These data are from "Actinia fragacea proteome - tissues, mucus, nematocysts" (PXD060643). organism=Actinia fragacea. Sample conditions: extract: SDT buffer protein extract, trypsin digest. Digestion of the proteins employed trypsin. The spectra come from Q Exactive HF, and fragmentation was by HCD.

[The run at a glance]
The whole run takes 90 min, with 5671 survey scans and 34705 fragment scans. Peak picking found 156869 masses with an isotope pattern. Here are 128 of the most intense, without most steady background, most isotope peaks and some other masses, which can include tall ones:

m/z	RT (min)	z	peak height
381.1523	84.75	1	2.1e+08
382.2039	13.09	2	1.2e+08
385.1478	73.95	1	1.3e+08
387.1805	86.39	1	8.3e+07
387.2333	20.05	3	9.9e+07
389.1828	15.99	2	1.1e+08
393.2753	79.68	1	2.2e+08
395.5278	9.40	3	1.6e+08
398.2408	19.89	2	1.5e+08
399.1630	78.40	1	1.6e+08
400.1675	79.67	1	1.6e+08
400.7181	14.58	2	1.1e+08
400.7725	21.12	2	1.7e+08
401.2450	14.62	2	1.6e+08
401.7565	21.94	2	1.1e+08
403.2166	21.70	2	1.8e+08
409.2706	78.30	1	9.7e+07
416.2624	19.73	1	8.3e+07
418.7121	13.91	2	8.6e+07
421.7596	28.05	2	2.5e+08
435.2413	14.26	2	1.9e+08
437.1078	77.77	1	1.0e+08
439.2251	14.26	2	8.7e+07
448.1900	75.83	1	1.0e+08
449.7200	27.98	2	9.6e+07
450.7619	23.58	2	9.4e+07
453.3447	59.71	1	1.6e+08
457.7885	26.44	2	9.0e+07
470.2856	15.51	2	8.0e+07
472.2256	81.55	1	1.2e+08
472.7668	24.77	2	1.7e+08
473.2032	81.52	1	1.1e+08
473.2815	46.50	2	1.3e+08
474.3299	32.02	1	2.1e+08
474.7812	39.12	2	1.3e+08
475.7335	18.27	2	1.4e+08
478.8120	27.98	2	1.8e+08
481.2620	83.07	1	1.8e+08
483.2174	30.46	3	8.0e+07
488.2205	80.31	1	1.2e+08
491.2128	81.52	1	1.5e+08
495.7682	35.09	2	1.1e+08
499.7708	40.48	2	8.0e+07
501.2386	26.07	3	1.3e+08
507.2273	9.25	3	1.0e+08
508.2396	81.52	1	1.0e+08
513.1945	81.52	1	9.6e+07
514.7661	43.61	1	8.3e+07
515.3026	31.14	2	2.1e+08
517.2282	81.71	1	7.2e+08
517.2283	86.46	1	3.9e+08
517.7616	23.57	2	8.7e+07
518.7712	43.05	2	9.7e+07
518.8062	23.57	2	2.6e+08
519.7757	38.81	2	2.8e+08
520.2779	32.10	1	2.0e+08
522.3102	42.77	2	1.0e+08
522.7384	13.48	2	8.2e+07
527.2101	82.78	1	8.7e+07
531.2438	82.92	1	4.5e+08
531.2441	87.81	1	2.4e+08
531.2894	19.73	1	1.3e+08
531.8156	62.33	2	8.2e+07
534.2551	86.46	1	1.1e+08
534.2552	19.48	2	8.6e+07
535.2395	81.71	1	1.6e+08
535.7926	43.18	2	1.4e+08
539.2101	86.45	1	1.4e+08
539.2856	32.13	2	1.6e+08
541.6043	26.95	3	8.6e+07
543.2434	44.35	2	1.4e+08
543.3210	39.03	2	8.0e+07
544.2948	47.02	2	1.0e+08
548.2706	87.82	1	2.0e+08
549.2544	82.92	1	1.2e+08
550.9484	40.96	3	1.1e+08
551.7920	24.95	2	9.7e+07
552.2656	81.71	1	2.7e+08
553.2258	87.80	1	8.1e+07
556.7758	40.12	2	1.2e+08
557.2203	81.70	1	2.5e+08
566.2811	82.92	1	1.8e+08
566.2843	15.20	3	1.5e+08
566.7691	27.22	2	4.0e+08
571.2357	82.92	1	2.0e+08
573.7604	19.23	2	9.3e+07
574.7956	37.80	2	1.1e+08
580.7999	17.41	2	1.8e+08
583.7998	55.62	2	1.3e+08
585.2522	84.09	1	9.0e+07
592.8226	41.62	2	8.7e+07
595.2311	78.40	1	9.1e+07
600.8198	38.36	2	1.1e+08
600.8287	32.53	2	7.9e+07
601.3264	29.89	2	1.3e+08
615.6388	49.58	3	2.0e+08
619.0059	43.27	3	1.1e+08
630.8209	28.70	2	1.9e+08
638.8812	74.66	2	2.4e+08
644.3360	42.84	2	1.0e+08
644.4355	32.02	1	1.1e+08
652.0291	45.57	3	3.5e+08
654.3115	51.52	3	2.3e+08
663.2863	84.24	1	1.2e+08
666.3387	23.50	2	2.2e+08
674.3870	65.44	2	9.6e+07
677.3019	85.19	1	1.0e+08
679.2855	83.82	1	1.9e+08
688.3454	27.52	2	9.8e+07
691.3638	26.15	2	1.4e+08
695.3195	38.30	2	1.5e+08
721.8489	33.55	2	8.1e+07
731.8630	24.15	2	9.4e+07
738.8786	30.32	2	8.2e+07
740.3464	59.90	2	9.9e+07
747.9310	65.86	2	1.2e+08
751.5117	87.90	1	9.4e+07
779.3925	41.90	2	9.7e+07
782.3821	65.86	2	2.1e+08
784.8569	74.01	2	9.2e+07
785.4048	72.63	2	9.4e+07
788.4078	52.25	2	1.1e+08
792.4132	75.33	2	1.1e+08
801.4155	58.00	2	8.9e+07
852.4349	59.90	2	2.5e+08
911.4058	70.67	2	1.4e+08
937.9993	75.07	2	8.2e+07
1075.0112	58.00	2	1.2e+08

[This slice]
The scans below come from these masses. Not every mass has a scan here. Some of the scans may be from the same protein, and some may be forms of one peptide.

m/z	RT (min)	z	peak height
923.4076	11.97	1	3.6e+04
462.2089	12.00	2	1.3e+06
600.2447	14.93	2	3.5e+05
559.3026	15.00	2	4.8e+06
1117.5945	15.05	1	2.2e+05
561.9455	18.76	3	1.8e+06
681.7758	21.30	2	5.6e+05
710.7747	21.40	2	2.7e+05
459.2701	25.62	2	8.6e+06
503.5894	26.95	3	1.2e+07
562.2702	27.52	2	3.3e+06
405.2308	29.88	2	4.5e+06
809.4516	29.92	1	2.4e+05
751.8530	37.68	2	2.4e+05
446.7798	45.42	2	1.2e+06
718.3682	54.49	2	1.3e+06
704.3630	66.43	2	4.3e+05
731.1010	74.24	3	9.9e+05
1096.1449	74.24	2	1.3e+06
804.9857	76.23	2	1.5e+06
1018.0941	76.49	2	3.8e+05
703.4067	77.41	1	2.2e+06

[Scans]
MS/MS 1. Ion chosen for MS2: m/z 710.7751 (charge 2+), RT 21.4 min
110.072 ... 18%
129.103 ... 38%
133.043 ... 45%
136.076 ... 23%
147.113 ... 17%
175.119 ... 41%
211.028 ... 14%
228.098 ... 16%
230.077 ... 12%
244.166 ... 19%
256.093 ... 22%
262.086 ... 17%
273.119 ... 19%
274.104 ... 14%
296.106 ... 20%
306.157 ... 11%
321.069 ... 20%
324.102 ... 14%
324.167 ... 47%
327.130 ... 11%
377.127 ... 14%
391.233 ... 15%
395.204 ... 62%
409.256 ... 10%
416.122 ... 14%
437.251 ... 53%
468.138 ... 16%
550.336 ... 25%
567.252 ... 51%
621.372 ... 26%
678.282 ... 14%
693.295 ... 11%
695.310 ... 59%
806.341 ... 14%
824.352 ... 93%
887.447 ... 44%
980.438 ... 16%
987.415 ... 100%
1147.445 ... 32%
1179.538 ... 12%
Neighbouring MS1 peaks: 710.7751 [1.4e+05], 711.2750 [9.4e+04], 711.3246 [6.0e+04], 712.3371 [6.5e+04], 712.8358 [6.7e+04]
Top candidate: DGTC(+57.02)YEQGDGYR
Certainty: 0.99
Source protein: Hemicentin-1-like (LOC116304112, A0A6P8IRY4, Actinia tenebrosa)
Matched peaks: [(175.119, "y1"), (395.204, "y3"), (567.252, "y5"), (695.310, "y6"), (824.352, "y7"), (987.415, "y8"), (1147.445, "y9"), (274.104, "b3"), (678.282, "y6-NH3"), (806.341, "y7-H2O"), (256.093, "b3-H2O"), (416.122, "b4-H2O"), (230.077, "internal GDG"), (262.086, "internal TC(+57.02)"), (296.106, "internal C(+57.02)Y-CO"), (324.102, "internal C(+57.02)Y"), (133.043, "Imm-C(cam)"), (136.076, "Imm-Y")]

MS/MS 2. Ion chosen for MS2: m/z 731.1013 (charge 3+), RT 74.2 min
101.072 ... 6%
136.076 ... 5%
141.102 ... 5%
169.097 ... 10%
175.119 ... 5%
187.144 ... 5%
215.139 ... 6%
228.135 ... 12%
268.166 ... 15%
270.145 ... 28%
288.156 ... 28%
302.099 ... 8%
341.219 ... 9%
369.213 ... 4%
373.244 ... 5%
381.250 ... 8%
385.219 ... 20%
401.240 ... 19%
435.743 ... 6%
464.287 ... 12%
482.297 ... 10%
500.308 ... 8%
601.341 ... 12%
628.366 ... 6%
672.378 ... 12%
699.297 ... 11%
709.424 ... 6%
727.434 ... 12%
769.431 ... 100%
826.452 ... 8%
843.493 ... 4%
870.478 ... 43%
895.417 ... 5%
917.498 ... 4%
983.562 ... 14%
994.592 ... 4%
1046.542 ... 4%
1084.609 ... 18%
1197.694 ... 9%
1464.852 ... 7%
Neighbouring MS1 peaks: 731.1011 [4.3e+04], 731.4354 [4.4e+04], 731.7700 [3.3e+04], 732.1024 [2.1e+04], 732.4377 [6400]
Top candidate: SSIIVQVPAVITITPAGGNVVR
Certainty: 0.99
Source protein: Hemicentin-1-like (LOC116304112, A0A6P8IRY4, Actinia tenebrosa)
Matched peaks: [(175.119, "y1"), (601.341, "y6"), (672.378, "y7"), (769.431, "y8"), (385.219, "y8(2+)"), (870.478, "y9"), (435.743, "y9(2+)"), (983.562, "y10"), (1084.609, "y11"), (1197.694, "y12"), (1464.852, "y15"), (288.156, "b3"), (401.240, "b4"), (500.308, "b5"), (628.366, "b6"), (727.434, "b7"), (994.592, "b10"), (270.145, "b3-H2O"), (482.297, "b5-H2O"), (709.424, "b7-H2O"), (373.244, "a4"), (141.102, "internal PA-CO"), (169.097, "internal PA"), (187.144, "internal IT-CO"), (215.139, "internal IT"), (228.135, "internal VQ"), (268.166, "internal VPA"), (341.219, "internal IVQ"), (381.250, "internal PAVI"), (101.072, "Imm-Q")]

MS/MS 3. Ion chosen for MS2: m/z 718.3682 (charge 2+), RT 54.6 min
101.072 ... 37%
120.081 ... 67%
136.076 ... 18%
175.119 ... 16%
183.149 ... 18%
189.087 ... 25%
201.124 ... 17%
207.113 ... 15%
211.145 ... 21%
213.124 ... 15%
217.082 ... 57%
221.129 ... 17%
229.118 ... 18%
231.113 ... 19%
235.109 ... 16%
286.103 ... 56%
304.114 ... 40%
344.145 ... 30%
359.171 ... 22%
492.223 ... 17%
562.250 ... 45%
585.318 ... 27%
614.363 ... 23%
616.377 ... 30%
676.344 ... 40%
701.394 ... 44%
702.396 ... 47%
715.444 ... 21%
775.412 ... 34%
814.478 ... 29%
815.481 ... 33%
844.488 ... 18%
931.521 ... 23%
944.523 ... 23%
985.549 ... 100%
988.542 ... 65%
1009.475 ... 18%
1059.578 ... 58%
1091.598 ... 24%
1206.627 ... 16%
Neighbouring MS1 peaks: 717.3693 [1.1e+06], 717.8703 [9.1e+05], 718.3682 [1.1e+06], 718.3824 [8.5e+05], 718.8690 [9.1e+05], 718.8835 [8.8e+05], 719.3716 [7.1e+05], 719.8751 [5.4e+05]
Top candidate: SESFPLVLAC(+57.02)NAK
Certainty: 0.99
Source protein: Hemicentin-1-like (LOC116304112, A0A6P8IRY4, Actinia tenebrosa)
Matched peaks: [(492.223, "y4"), (676.344, "y6"), (775.412, "y7"), (985.549, "y9"), (217.082, "b2"), (304.114, "b3"), (201.124, "y2-NH3"), (286.103, "b3-H2O"), (189.087, "a2"), (120.081, "Imm-F")]

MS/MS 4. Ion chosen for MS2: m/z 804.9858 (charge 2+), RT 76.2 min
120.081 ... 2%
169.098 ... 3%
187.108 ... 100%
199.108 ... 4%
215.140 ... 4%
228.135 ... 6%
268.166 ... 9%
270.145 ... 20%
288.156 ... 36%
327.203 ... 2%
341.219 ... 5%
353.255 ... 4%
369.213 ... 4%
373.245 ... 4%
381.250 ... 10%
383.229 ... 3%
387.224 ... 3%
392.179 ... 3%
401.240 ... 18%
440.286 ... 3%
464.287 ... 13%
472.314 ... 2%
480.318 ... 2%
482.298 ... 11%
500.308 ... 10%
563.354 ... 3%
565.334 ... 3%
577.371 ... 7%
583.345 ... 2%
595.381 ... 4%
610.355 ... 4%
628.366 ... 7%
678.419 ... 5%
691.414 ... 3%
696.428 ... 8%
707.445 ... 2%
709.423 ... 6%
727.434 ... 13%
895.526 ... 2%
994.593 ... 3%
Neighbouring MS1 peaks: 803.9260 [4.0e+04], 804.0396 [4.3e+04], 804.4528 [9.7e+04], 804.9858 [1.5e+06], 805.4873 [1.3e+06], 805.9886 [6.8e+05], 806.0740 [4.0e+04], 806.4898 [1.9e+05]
Against scan 2, the neutral mass is about 582.33 Da lighter. Recurring here: scan 2's b3, b4, b5, b6, b7 and b10. Moved by the same mass: that scan's y8 to 187.108 (y2 here).
Top candidate: SSIIVQVPAVITITPA
Certainty: 0.99
Source protein: Hemicentin-1-like (LOC116304112, A0A6P8IRY4, Actinia tenebrosa)
Matched peaks: [(187.108, "y2"), (288.156, "b3"), (401.240, "b4"), (500.308, "b5"), (628.366, "b6"), (727.434, "b7"), (895.526, "b9"), (994.593, "b10"), (169.098, "y2-H2O"), (696.428, "y7-H2O"), (270.145, "b3-H2O"), (383.229, "b4-H2O"), (482.298, "b5-H2O"), (610.355, "b6-H2O"), (709.423, "b7-H2O"), (373.245, "a4"), (472.314, "a5"), (199.108, "internal TP"), (215.140, "internal IT"), (228.135, "internal VQ"), (268.166, "internal VPA"), (327.203, "internal VQV"), (341.219, "internal IVQ"), (381.250, "internal PAVI"), (440.286, "internal IVQV"), (595.381, "internal PAVITI")]

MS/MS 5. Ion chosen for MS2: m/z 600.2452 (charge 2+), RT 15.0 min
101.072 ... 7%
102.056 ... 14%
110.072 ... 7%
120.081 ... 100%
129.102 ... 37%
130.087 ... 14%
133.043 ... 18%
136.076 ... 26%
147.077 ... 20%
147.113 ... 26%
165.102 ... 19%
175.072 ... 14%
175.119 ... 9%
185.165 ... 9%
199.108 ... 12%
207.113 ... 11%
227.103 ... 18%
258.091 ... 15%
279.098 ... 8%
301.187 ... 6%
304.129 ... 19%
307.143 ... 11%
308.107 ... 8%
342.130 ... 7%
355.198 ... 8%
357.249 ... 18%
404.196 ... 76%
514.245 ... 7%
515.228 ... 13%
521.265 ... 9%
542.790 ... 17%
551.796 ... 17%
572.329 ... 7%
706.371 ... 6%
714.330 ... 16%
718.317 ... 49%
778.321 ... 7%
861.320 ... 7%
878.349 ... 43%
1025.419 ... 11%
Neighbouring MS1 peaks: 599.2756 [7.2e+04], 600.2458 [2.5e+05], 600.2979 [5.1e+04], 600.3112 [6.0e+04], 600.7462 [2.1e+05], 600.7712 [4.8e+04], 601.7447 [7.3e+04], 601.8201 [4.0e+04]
Top candidate: SSFC(+57.02)GEQPC(+57.02)K
Certainty: 0.99
Source protein: Hemicentin-1-like (LOC116304112, A0A6P8IRY4, Actinia tenebrosa)
Matched peaks: [(147.113, "y1"), (307.143, "y2"), (404.196, "y3"), (718.317, "y6"), (878.349, "y7"), (1025.419, "y8"), (175.072, "b2"), (129.102, "y1-H2O"), (130.087, "y1-NH3"), (514.245, "y4-H2O"), (515.228, "y4-NH3"), (861.320, "y7-NH3"), (304.129, "b3-H2O"), (147.077, "a2"), (258.091, "internal PC(+57.02)"), (308.107, "internal FC(+57.02)"), (101.072, "Imm-Q"), (102.056, "Imm-E"), (120.081, "Imm-F"), (133.043, "Imm-C(cam)")]

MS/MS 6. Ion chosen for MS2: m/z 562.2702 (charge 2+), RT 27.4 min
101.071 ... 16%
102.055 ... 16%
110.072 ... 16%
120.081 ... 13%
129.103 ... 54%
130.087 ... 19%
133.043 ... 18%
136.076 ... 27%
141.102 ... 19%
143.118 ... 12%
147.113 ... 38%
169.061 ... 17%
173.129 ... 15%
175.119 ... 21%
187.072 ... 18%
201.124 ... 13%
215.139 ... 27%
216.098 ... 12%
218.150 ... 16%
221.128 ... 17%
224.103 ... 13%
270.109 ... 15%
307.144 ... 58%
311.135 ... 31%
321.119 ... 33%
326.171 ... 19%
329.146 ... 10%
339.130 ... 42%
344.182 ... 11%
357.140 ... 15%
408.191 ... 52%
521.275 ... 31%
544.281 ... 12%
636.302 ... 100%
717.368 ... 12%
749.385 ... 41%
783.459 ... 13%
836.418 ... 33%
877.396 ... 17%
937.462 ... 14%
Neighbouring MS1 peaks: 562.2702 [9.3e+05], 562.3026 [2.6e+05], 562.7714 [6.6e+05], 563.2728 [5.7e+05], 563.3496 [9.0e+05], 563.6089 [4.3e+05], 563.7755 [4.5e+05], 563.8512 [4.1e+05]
Top candidate: EGTSLDLTC(+57.02)K
Certainty: 0.99
Source protein: Hemicentin-1-like (LOC116304112, A0A6P8IRY4, Actinia tenebrosa)
Matched peaks: [(147.113, "y1"), (307.144, "y2"), (408.191, "y3"), (521.275, "y4"), (636.302, "y5"), (749.385, "y6"), (836.418, "y7"), (937.462, "y8"), (187.072, "b2"), (129.103, "y1-H2O"), (130.087, "y1-NH3"), (169.061, "b2-H2O"), (270.109, "b3-H2O"), (357.140, "b4-H2O"), (102.055, "a1"), (173.129, "internal SL-CO"), (201.124, "internal SL"), (215.139, "internal LT"), (133.043, "Imm-C(cam)")]

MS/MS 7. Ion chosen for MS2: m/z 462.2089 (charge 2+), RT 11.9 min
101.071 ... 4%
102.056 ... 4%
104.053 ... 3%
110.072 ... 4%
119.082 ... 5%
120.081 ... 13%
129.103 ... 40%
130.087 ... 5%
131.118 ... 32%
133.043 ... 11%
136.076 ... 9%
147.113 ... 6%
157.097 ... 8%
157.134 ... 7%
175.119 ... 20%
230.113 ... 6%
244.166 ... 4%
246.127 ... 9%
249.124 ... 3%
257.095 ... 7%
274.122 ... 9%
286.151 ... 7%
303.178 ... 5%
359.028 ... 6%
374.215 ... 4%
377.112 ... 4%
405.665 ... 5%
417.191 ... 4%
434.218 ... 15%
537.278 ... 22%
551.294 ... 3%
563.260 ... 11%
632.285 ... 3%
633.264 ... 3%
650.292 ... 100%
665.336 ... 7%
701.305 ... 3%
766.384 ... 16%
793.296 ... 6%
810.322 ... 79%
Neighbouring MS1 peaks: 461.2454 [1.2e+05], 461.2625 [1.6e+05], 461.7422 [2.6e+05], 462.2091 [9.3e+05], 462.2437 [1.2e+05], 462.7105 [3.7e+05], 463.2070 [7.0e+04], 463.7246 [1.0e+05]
Top candidate: IC(+57.02)SEMQR
Certainty: 0.99
Source protein: Hemicentin-1-like (LOC116304112, A0A6P8IRY4, Actinia tenebrosa)
Matched peaks: [(175.119, "y1"), (303.178, "y2"), (434.218, "y3"), (563.260, "y4"), (650.292, "y5"), (810.322, "y6"), (405.665, "y6(2+)"), (274.122, "b2"), (286.151, "y2-NH3"), (417.191, "y3-NH3"), (632.285, "y5-H2O"), (633.264, "y5-NH3"), (793.296, "y6-NH3"), (246.127, "a2"), (377.112, "internal C(+57.02)SE"), (101.071, "Imm-Q"), (102.056, "Imm-E"), (104.053, "Imm-M"), (133.043, "Imm-C(cam)")]

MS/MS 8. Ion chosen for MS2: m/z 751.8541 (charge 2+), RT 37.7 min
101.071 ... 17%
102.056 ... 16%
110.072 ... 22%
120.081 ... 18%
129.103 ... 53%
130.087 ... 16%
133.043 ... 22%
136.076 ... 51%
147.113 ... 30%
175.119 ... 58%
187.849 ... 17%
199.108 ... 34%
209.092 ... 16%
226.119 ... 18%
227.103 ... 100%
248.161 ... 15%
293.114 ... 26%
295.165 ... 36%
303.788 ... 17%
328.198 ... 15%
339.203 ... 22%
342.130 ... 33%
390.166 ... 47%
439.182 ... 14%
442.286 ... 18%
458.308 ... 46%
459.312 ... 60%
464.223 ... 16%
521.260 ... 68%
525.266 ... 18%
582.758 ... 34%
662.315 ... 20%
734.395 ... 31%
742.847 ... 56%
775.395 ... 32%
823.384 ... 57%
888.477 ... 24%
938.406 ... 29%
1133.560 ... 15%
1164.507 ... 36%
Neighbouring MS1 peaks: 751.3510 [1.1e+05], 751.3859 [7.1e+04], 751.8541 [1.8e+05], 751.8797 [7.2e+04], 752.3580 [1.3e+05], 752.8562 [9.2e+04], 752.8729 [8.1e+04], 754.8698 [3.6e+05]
Top candidate: QPLPEDPYDEATK
Certainty: 0.95
Source protein: Hemicentin-1-like (LOC116304112, A0A6P8IRY4, Actinia tenebrosa)
Matched peaks: [(147.113, "y1"), (248.161, "y2"), (823.384, "y7"), (938.406, "y8"), (1164.507, "y10"), (582.758, "y10(2+)"), (226.119, "b2"), (339.203, "b3"), (129.103, "y1-H2O"), (130.087, "y1-NH3"), (209.092, "b2-NH3"), (662.315, "b6-H2O"), (101.071, "a1"), (742.847, "p-H2O(2+)"), (342.130, "internal PED"), (439.182, "internal PEDP"), (102.056, "Imm-E"), (136.076, "Imm-Y")]

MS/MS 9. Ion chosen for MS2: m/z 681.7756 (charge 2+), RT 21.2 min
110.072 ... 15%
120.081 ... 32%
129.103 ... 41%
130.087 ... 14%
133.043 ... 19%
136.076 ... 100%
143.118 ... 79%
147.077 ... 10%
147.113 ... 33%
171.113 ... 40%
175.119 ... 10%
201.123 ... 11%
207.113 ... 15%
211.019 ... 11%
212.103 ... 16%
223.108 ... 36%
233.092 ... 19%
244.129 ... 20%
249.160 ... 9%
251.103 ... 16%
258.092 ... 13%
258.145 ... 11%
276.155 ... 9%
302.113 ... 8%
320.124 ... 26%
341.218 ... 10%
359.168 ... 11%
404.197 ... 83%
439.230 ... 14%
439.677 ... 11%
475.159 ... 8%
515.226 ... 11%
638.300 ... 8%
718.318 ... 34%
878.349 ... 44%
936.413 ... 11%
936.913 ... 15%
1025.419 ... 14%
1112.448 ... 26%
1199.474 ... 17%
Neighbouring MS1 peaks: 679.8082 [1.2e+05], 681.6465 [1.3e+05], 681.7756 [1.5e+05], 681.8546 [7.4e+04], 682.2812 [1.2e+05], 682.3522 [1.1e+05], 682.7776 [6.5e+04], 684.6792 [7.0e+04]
Compared with scan 5, this peptide measures about 163.06 Da heavier. Recurring here: that scan's y1, y3, y6, y7 and y8.
Top candidate: YSSFC(+57.02)GEQPC(+57.02)K
Certainty: 0.99
Source protein: Hemicentin-1-like (LOC116304112, A0A6P8IRY4, Actinia tenebrosa)
Matched peaks: [(147.113, "y1"), (404.197, "y3"), (718.318, "y6"), (878.349, "y7"), (439.677, "y7(2+)"), (1025.419, "y8"), (1112.448, "y9"), (1199.474, "y10"), (251.103, "b2"), (129.103, "y1-H2O"), (130.087, "y1-NH3"), (515.226, "y4-NH3"), (233.092, "b2-H2O"), (320.124, "b3-H2O"), (223.108, "a2"), (258.092, "internal PC(+57.02)"), (475.159, "internal C(+57.02)GEQ"), (120.081, "Imm-F"), (133.043, "Imm-C(cam)"), (136.076, "Imm-Y")]

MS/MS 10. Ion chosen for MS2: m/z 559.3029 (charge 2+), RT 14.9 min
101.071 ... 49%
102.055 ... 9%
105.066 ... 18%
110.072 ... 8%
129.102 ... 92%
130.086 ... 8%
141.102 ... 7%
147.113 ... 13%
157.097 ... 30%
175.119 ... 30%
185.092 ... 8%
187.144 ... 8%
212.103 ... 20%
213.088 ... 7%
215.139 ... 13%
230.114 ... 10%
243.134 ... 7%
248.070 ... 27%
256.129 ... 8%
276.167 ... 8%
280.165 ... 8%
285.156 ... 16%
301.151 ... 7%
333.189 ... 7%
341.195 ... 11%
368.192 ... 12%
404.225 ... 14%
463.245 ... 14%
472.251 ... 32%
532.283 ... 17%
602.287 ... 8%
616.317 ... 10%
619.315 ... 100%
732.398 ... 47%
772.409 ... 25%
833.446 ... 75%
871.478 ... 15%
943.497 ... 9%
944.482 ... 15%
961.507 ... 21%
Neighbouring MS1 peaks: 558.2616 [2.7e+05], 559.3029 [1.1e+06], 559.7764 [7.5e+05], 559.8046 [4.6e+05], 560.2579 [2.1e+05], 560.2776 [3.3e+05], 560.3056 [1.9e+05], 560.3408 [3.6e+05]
Top candidate: GVQTLSQQTR
Certainty: 0.99
Source protein: Hemicentin-1-like (LOC116304112, A0A6P8IRY4, Actinia tenebrosa)
Matched peaks: [(175.119, "y1"), (276.167, "y2"), (404.225, "y3"), (532.283, "y4"), (619.315, "y5"), (732.398, "y6"), (833.446, "y7"), (961.507, "y8"), (157.097, "b2"), (285.156, "b3"), (602.287, "y5-NH3"), (944.482, "y8-NH3"), (472.251, "y8-H2O(2+)"), (368.192, "b4-H2O"), (129.102, "a2"), (187.144, "internal TL-CO"), (212.103, "internal QT-H2O"), (215.139, "internal TL"), (230.114, "internal QT"), (101.071, "Imm-Q")]

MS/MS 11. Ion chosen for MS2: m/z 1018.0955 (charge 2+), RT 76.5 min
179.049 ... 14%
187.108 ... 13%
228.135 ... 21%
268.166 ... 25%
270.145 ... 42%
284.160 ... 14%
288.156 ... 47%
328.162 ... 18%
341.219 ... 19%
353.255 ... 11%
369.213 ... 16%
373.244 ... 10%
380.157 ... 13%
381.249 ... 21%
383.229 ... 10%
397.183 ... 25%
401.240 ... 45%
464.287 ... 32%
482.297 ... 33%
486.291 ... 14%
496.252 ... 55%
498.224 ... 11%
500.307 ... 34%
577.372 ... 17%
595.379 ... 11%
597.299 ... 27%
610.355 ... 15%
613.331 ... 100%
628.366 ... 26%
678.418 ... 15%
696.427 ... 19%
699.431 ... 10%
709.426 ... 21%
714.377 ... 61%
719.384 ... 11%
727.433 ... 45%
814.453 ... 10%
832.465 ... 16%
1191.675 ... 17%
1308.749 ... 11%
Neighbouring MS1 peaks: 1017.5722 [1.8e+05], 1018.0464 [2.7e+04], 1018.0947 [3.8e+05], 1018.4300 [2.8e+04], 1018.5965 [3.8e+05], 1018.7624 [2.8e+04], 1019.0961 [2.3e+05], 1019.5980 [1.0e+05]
Relative to scan 2, the neutral mass is about 156.11 Da lighter. Recurring here: that scan's b3, b4, b5, b6 and b7. Moved by the same mass: scan 2's y8 to 613.331 (y7 here), y9 to 714.377 (y8 here), y15 to 1308.749 (y14 here).
Top candidate: SSIIVQVPAVITITPAGGNVV
Certainty: 0.90
Source protein: Hemicentin-1-like (LOC116304112, A0A6P8IRY4, Actinia tenebrosa)
Matched peaks: [(613.331, "y7"), (714.377, "y8"), (1308.749, "y14"), (288.156, "b3"), (401.240, "b4"), (500.307, "b5"), (628.366, "b6"), (727.433, "b7"), (270.145, "b3-H2O"), (383.229, "b4-H2O"), (482.297, "b5-H2O"), (610.355, "b6-H2O"), (709.426, "b7-H2O"), (373.244, "a4"), (228.135, "internal VQ"), (268.166, "internal VPA"), (328.162, "internal GGNV"), (341.219, "internal IVQ"), (381.249, "internal PAVI"), (397.183, "internal PAGGN"), (496.252, "internal PAGGNV"), (595.379, "internal PAVITI")]

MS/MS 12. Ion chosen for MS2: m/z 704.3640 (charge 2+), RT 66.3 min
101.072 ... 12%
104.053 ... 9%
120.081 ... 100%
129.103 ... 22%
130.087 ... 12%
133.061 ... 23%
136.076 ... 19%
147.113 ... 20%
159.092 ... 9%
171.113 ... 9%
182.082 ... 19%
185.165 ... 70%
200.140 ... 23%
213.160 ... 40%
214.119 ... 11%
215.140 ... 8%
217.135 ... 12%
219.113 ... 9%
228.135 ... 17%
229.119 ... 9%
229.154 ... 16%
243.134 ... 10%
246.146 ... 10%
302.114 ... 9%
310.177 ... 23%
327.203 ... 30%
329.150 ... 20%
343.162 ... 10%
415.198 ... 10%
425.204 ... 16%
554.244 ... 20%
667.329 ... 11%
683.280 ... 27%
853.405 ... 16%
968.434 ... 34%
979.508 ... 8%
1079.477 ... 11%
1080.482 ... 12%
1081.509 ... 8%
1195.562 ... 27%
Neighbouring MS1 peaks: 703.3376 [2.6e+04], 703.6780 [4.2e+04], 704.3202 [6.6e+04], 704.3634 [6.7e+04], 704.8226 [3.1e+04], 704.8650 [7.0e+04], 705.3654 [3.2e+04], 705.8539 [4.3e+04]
Top candidate: IVNIDWIEDYK
Certainty: 0.99
Source protein: Hemicentin-1-like (LOC116304112, A0A6P8IRY4, Actinia tenebrosa)
Matched peaks: [(147.113, "y1"), (310.177, "y2"), (425.204, "y3"), (554.244, "y4"), (667.329, "y5"), (853.405, "y6"), (968.434, "y7"), (1081.509, "y8"), (1195.562, "y9"), (213.160, "b2"), (327.203, "b3"), (129.103, "y1-H2O"), (130.087, "y1-NH3"), (185.165, "a2"), (200.140, "internal NI-CO"), (214.119, "internal VN"), (215.140, "internal IE-CO"), (228.135, "internal NI"), (229.119, "internal ID"), (243.134, "internal IE"), (302.114, "internal DW"), (343.162, "internal NID"), (415.198, "internal IDW"), (136.076, "Imm-Y"), (159.092, "Imm-W")]

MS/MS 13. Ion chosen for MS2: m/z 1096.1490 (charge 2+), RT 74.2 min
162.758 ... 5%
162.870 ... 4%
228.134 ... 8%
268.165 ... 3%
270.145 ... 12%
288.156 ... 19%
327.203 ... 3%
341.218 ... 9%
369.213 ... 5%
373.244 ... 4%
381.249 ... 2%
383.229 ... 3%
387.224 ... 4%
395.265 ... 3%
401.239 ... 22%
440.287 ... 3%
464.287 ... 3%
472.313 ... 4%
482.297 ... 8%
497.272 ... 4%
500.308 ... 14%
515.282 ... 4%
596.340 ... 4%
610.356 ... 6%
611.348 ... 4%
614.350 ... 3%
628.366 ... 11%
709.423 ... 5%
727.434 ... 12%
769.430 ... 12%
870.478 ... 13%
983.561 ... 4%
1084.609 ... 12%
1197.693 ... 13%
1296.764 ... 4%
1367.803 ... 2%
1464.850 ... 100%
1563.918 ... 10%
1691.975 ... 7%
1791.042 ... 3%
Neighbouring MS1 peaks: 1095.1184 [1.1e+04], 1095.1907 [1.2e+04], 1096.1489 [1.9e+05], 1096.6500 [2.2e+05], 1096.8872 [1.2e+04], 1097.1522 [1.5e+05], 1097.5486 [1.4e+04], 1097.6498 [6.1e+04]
The same neutral mass as scan 2, in a different charge state and at about the same time. The peaks in common include scan 2's b6, b7, y8, y9, y10, y11, y12 and y15.
Top candidate: SSIIVQVPAVITITPAGGNVVR
Certainty: 0.99
Source protein: Hemicentin-1-like (LOC116304112, A0A6P8IRY4, Actinia tenebrosa)
Matched peaks: [(769.430, "y8"), (870.478, "y9"), (983.561, "y10"), (1084.609, "y11"), (1197.693, "y12"), (1296.764, "y13"), (1367.803, "y14"), (1464.850, "y15"), (1563.918, "y16"), (1691.975, "y17"), (1791.042, "y18"), (288.156, "b3"), (401.239, "b4"), (500.308, "b5"), (628.366, "b6"), (727.434, "b7"), (270.145, "b3-H2O"), (383.229, "b4-H2O"), (482.297, "b5-H2O"), (610.356, "b6-H2O"), (709.423, "b7-H2O"), (373.244, "a4"), (472.313, "a5"), (228.134, "internal VQ"), (268.165, "internal VPA"), (327.203, "internal VQV"), (341.218, "internal IVQ"), (381.249, "internal PAVI"), (440.287, "internal IVQV")]

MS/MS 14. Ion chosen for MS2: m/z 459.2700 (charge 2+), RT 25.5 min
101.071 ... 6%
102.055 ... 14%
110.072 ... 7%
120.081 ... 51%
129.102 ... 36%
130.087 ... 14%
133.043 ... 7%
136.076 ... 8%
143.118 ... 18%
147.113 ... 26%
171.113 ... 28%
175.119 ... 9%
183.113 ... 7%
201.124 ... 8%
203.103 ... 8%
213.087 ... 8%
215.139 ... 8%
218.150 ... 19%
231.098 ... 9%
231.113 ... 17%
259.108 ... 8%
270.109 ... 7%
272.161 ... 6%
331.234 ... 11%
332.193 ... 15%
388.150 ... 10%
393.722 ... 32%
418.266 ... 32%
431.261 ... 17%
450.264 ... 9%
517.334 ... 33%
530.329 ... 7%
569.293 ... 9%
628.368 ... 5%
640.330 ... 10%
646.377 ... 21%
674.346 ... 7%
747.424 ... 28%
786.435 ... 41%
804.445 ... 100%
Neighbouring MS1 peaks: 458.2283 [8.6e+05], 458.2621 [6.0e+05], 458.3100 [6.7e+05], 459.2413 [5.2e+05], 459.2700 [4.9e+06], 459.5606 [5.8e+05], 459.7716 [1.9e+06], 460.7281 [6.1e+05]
Top candidate: IGTEVSLAK
Certainty: 0.99
Source protein: Hemicentin-1-like (LOC116304112, A0A6P8IRY4, Actinia tenebrosa)
Matched peaks: [(147.113, "y1"), (218.150, "y2"), (331.234, "y3"), (418.266, "y4"), (517.334, "y5"), (646.377, "y6"), (747.424, "y7"), (804.445, "y8"), (171.113, "b2"), (272.161, "b3"), (129.102, "y1-H2O"), (130.087, "y1-NH3"), (201.124, "y2-NH3"), (628.368, "y6-H2O"), (786.435, "y8-H2O"), (393.722, "y8-H2O(2+)"), (569.293, "b6-H2O"), (143.118, "a2"), (450.264, "p-H2O(2+)"), (203.103, "internal TE-CO"), (213.087, "internal TE-H2O"), (231.098, "internal TE"), (102.055, "Imm-E")]

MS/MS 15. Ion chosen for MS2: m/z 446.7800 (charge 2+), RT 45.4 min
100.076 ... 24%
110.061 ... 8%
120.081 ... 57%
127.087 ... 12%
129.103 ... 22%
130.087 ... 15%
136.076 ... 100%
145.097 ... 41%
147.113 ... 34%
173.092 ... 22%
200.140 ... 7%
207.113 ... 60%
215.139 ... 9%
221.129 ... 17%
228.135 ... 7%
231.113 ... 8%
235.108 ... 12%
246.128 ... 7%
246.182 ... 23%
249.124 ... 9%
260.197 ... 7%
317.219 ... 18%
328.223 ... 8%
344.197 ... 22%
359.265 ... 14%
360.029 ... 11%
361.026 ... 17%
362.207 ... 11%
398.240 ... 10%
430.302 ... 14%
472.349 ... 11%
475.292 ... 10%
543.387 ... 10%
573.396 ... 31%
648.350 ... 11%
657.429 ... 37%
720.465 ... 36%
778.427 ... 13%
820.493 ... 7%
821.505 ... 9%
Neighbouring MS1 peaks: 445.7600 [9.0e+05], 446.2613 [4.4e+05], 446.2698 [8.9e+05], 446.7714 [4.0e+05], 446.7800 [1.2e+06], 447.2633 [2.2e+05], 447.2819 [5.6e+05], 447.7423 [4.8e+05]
Top candidate: ATFTLIVK
Certainty: 0.98
Source protein: Hemicentin-1-like (LOC116304112, A0A6P8IRY4, Actinia tenebrosa)
Matched peaks: [(147.113, "y1"), (246.182, "y2"), (359.265, "y3"), (472.349, "y4"), (573.396, "y5"), (720.465, "y6"), (173.092, "b2"), (129.103, "y1-H2O"), (130.087, "y1-NH3"), (145.097, "a2"), (328.223, "internal TLI"), (344.197, "internal FTL-H2O"), (362.207, "internal FTL"), (475.292, "internal FTLI"), (120.081, "Imm-F")]

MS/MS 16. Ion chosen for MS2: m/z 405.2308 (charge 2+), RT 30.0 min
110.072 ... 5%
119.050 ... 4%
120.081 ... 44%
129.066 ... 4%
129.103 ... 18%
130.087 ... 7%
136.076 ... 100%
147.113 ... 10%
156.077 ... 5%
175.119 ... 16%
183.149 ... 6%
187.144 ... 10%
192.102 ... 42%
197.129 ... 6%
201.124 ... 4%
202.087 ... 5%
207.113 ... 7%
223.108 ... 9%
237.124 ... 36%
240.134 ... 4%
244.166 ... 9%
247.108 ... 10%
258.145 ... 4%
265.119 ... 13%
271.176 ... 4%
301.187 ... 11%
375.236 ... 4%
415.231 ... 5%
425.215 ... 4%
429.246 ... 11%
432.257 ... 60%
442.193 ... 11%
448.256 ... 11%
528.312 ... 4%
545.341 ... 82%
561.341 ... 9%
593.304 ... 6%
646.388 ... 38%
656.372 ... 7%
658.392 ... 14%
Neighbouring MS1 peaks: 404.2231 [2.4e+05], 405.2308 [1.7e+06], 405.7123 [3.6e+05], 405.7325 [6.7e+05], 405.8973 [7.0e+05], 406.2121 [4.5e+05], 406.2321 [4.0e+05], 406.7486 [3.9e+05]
Top candidate: YTIGSLR
Certainty: 0.90
Source protein: Hemicentin-1-like (LOC116304112, A0A6P8IRY4, Actinia tenebrosa)
Matched peaks: [(175.119, "y1"), (375.236, "y3"), (432.257, "y4"), (545.341, "y5"), (646.388, "y6"), (265.119, "b2"), (271.176, "y2-NH3"), (415.231, "y4-NH3"), (528.312, "y5-NH3"), (247.108, "b2-H2O"), (237.124, "a2"), (201.124, "internal SL"), (240.134, "internal IGS-H2O"), (258.145, "internal IGS"), (136.076, "Imm-Y")]

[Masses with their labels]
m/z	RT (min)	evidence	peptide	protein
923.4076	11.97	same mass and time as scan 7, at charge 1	IC(+57.02)SEMQR	Hemicentin-1-like (A0A6P8IRY4)
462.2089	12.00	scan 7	IC(+57.02)SEMQR	Hemicentin-1-like (A0A6P8IRY4)
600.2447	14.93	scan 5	SSFC(+57.02)GEQPC(+57.02)K	Hemicentin-1-like (A0A6P8IRY4)
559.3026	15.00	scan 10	GVQTLSQQTR	Hemicentin-1-like (A0A6P8IRY4)
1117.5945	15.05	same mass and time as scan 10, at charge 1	GVQTLSQQTR	Hemicentin-1-like (A0A6P8IRY4)
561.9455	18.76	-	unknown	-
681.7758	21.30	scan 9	YSSFC(+57.02)GEQPC(+57.02)K	Hemicentin-1-like (A0A6P8IRY4)
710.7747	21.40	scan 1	DGTC(+57.02)YEQGDGYR	Hemicentin-1-like (A0A6P8IRY4)
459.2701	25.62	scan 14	IGTEVSLAK	Hemicentin-1-like (A0A6P8IRY4)
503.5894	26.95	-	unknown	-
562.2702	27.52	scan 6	EGTSLDLTC(+57.02)K	Hemicentin-1-like (A0A6P8IRY4)
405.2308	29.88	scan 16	YTIGSLR	Hemicentin-1-like (A0A6P8IRY4)
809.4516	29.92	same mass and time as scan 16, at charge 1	YTIGSLR	Hemicentin-1-like (A0A6P8IRY4)
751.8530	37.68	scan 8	QPLPEDPYDEATK	Hemicentin-1-like (A0A6P8IRY4)
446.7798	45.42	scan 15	ATFTLIVK	Hemicentin-1-like (A0A6P8IRY4)
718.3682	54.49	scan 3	SESFPLVLAC(+57.02)NAK	Hemicentin-1-like (A0A6P8IRY4)
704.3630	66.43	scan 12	IVNIDWIEDYK	Hemicentin-1-like (A0A6P8IRY4)
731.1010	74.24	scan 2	SSIIVQVPAVITITPAGGNVVR	Hemicentin-1-like (A0A6P8IRY4)
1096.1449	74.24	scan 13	SSIIVQVPAVITITPAGGNVVR	Hemicentin-1-like (A0A6P8IRY4)
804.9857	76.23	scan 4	SSIIVQVPAVITITPA	Hemicentin-1-like (A0A6P8IRY4)
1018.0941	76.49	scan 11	SSIIVQVPAVITITPAGGNVV	Hemicentin-1-like (A0A6P8IRY4)
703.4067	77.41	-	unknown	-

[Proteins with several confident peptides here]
- Scans 1, 2, 3, 4, 5, 6, 7, 8, 9, 10, 11, 12, 13, 14, 15 and 16: 15 peptides of Hemicentin-1-like (LOC116304112, A0A6P8IRY4, Actinia tenebrosa). These scans cover residues 622-631, 667-701, 713-721, 728-734, 874-883, 1027-1034, 1083-1093, 1107-1113, 1179-1189, 1191-1202 and 1302-1314 of its 1315 residues.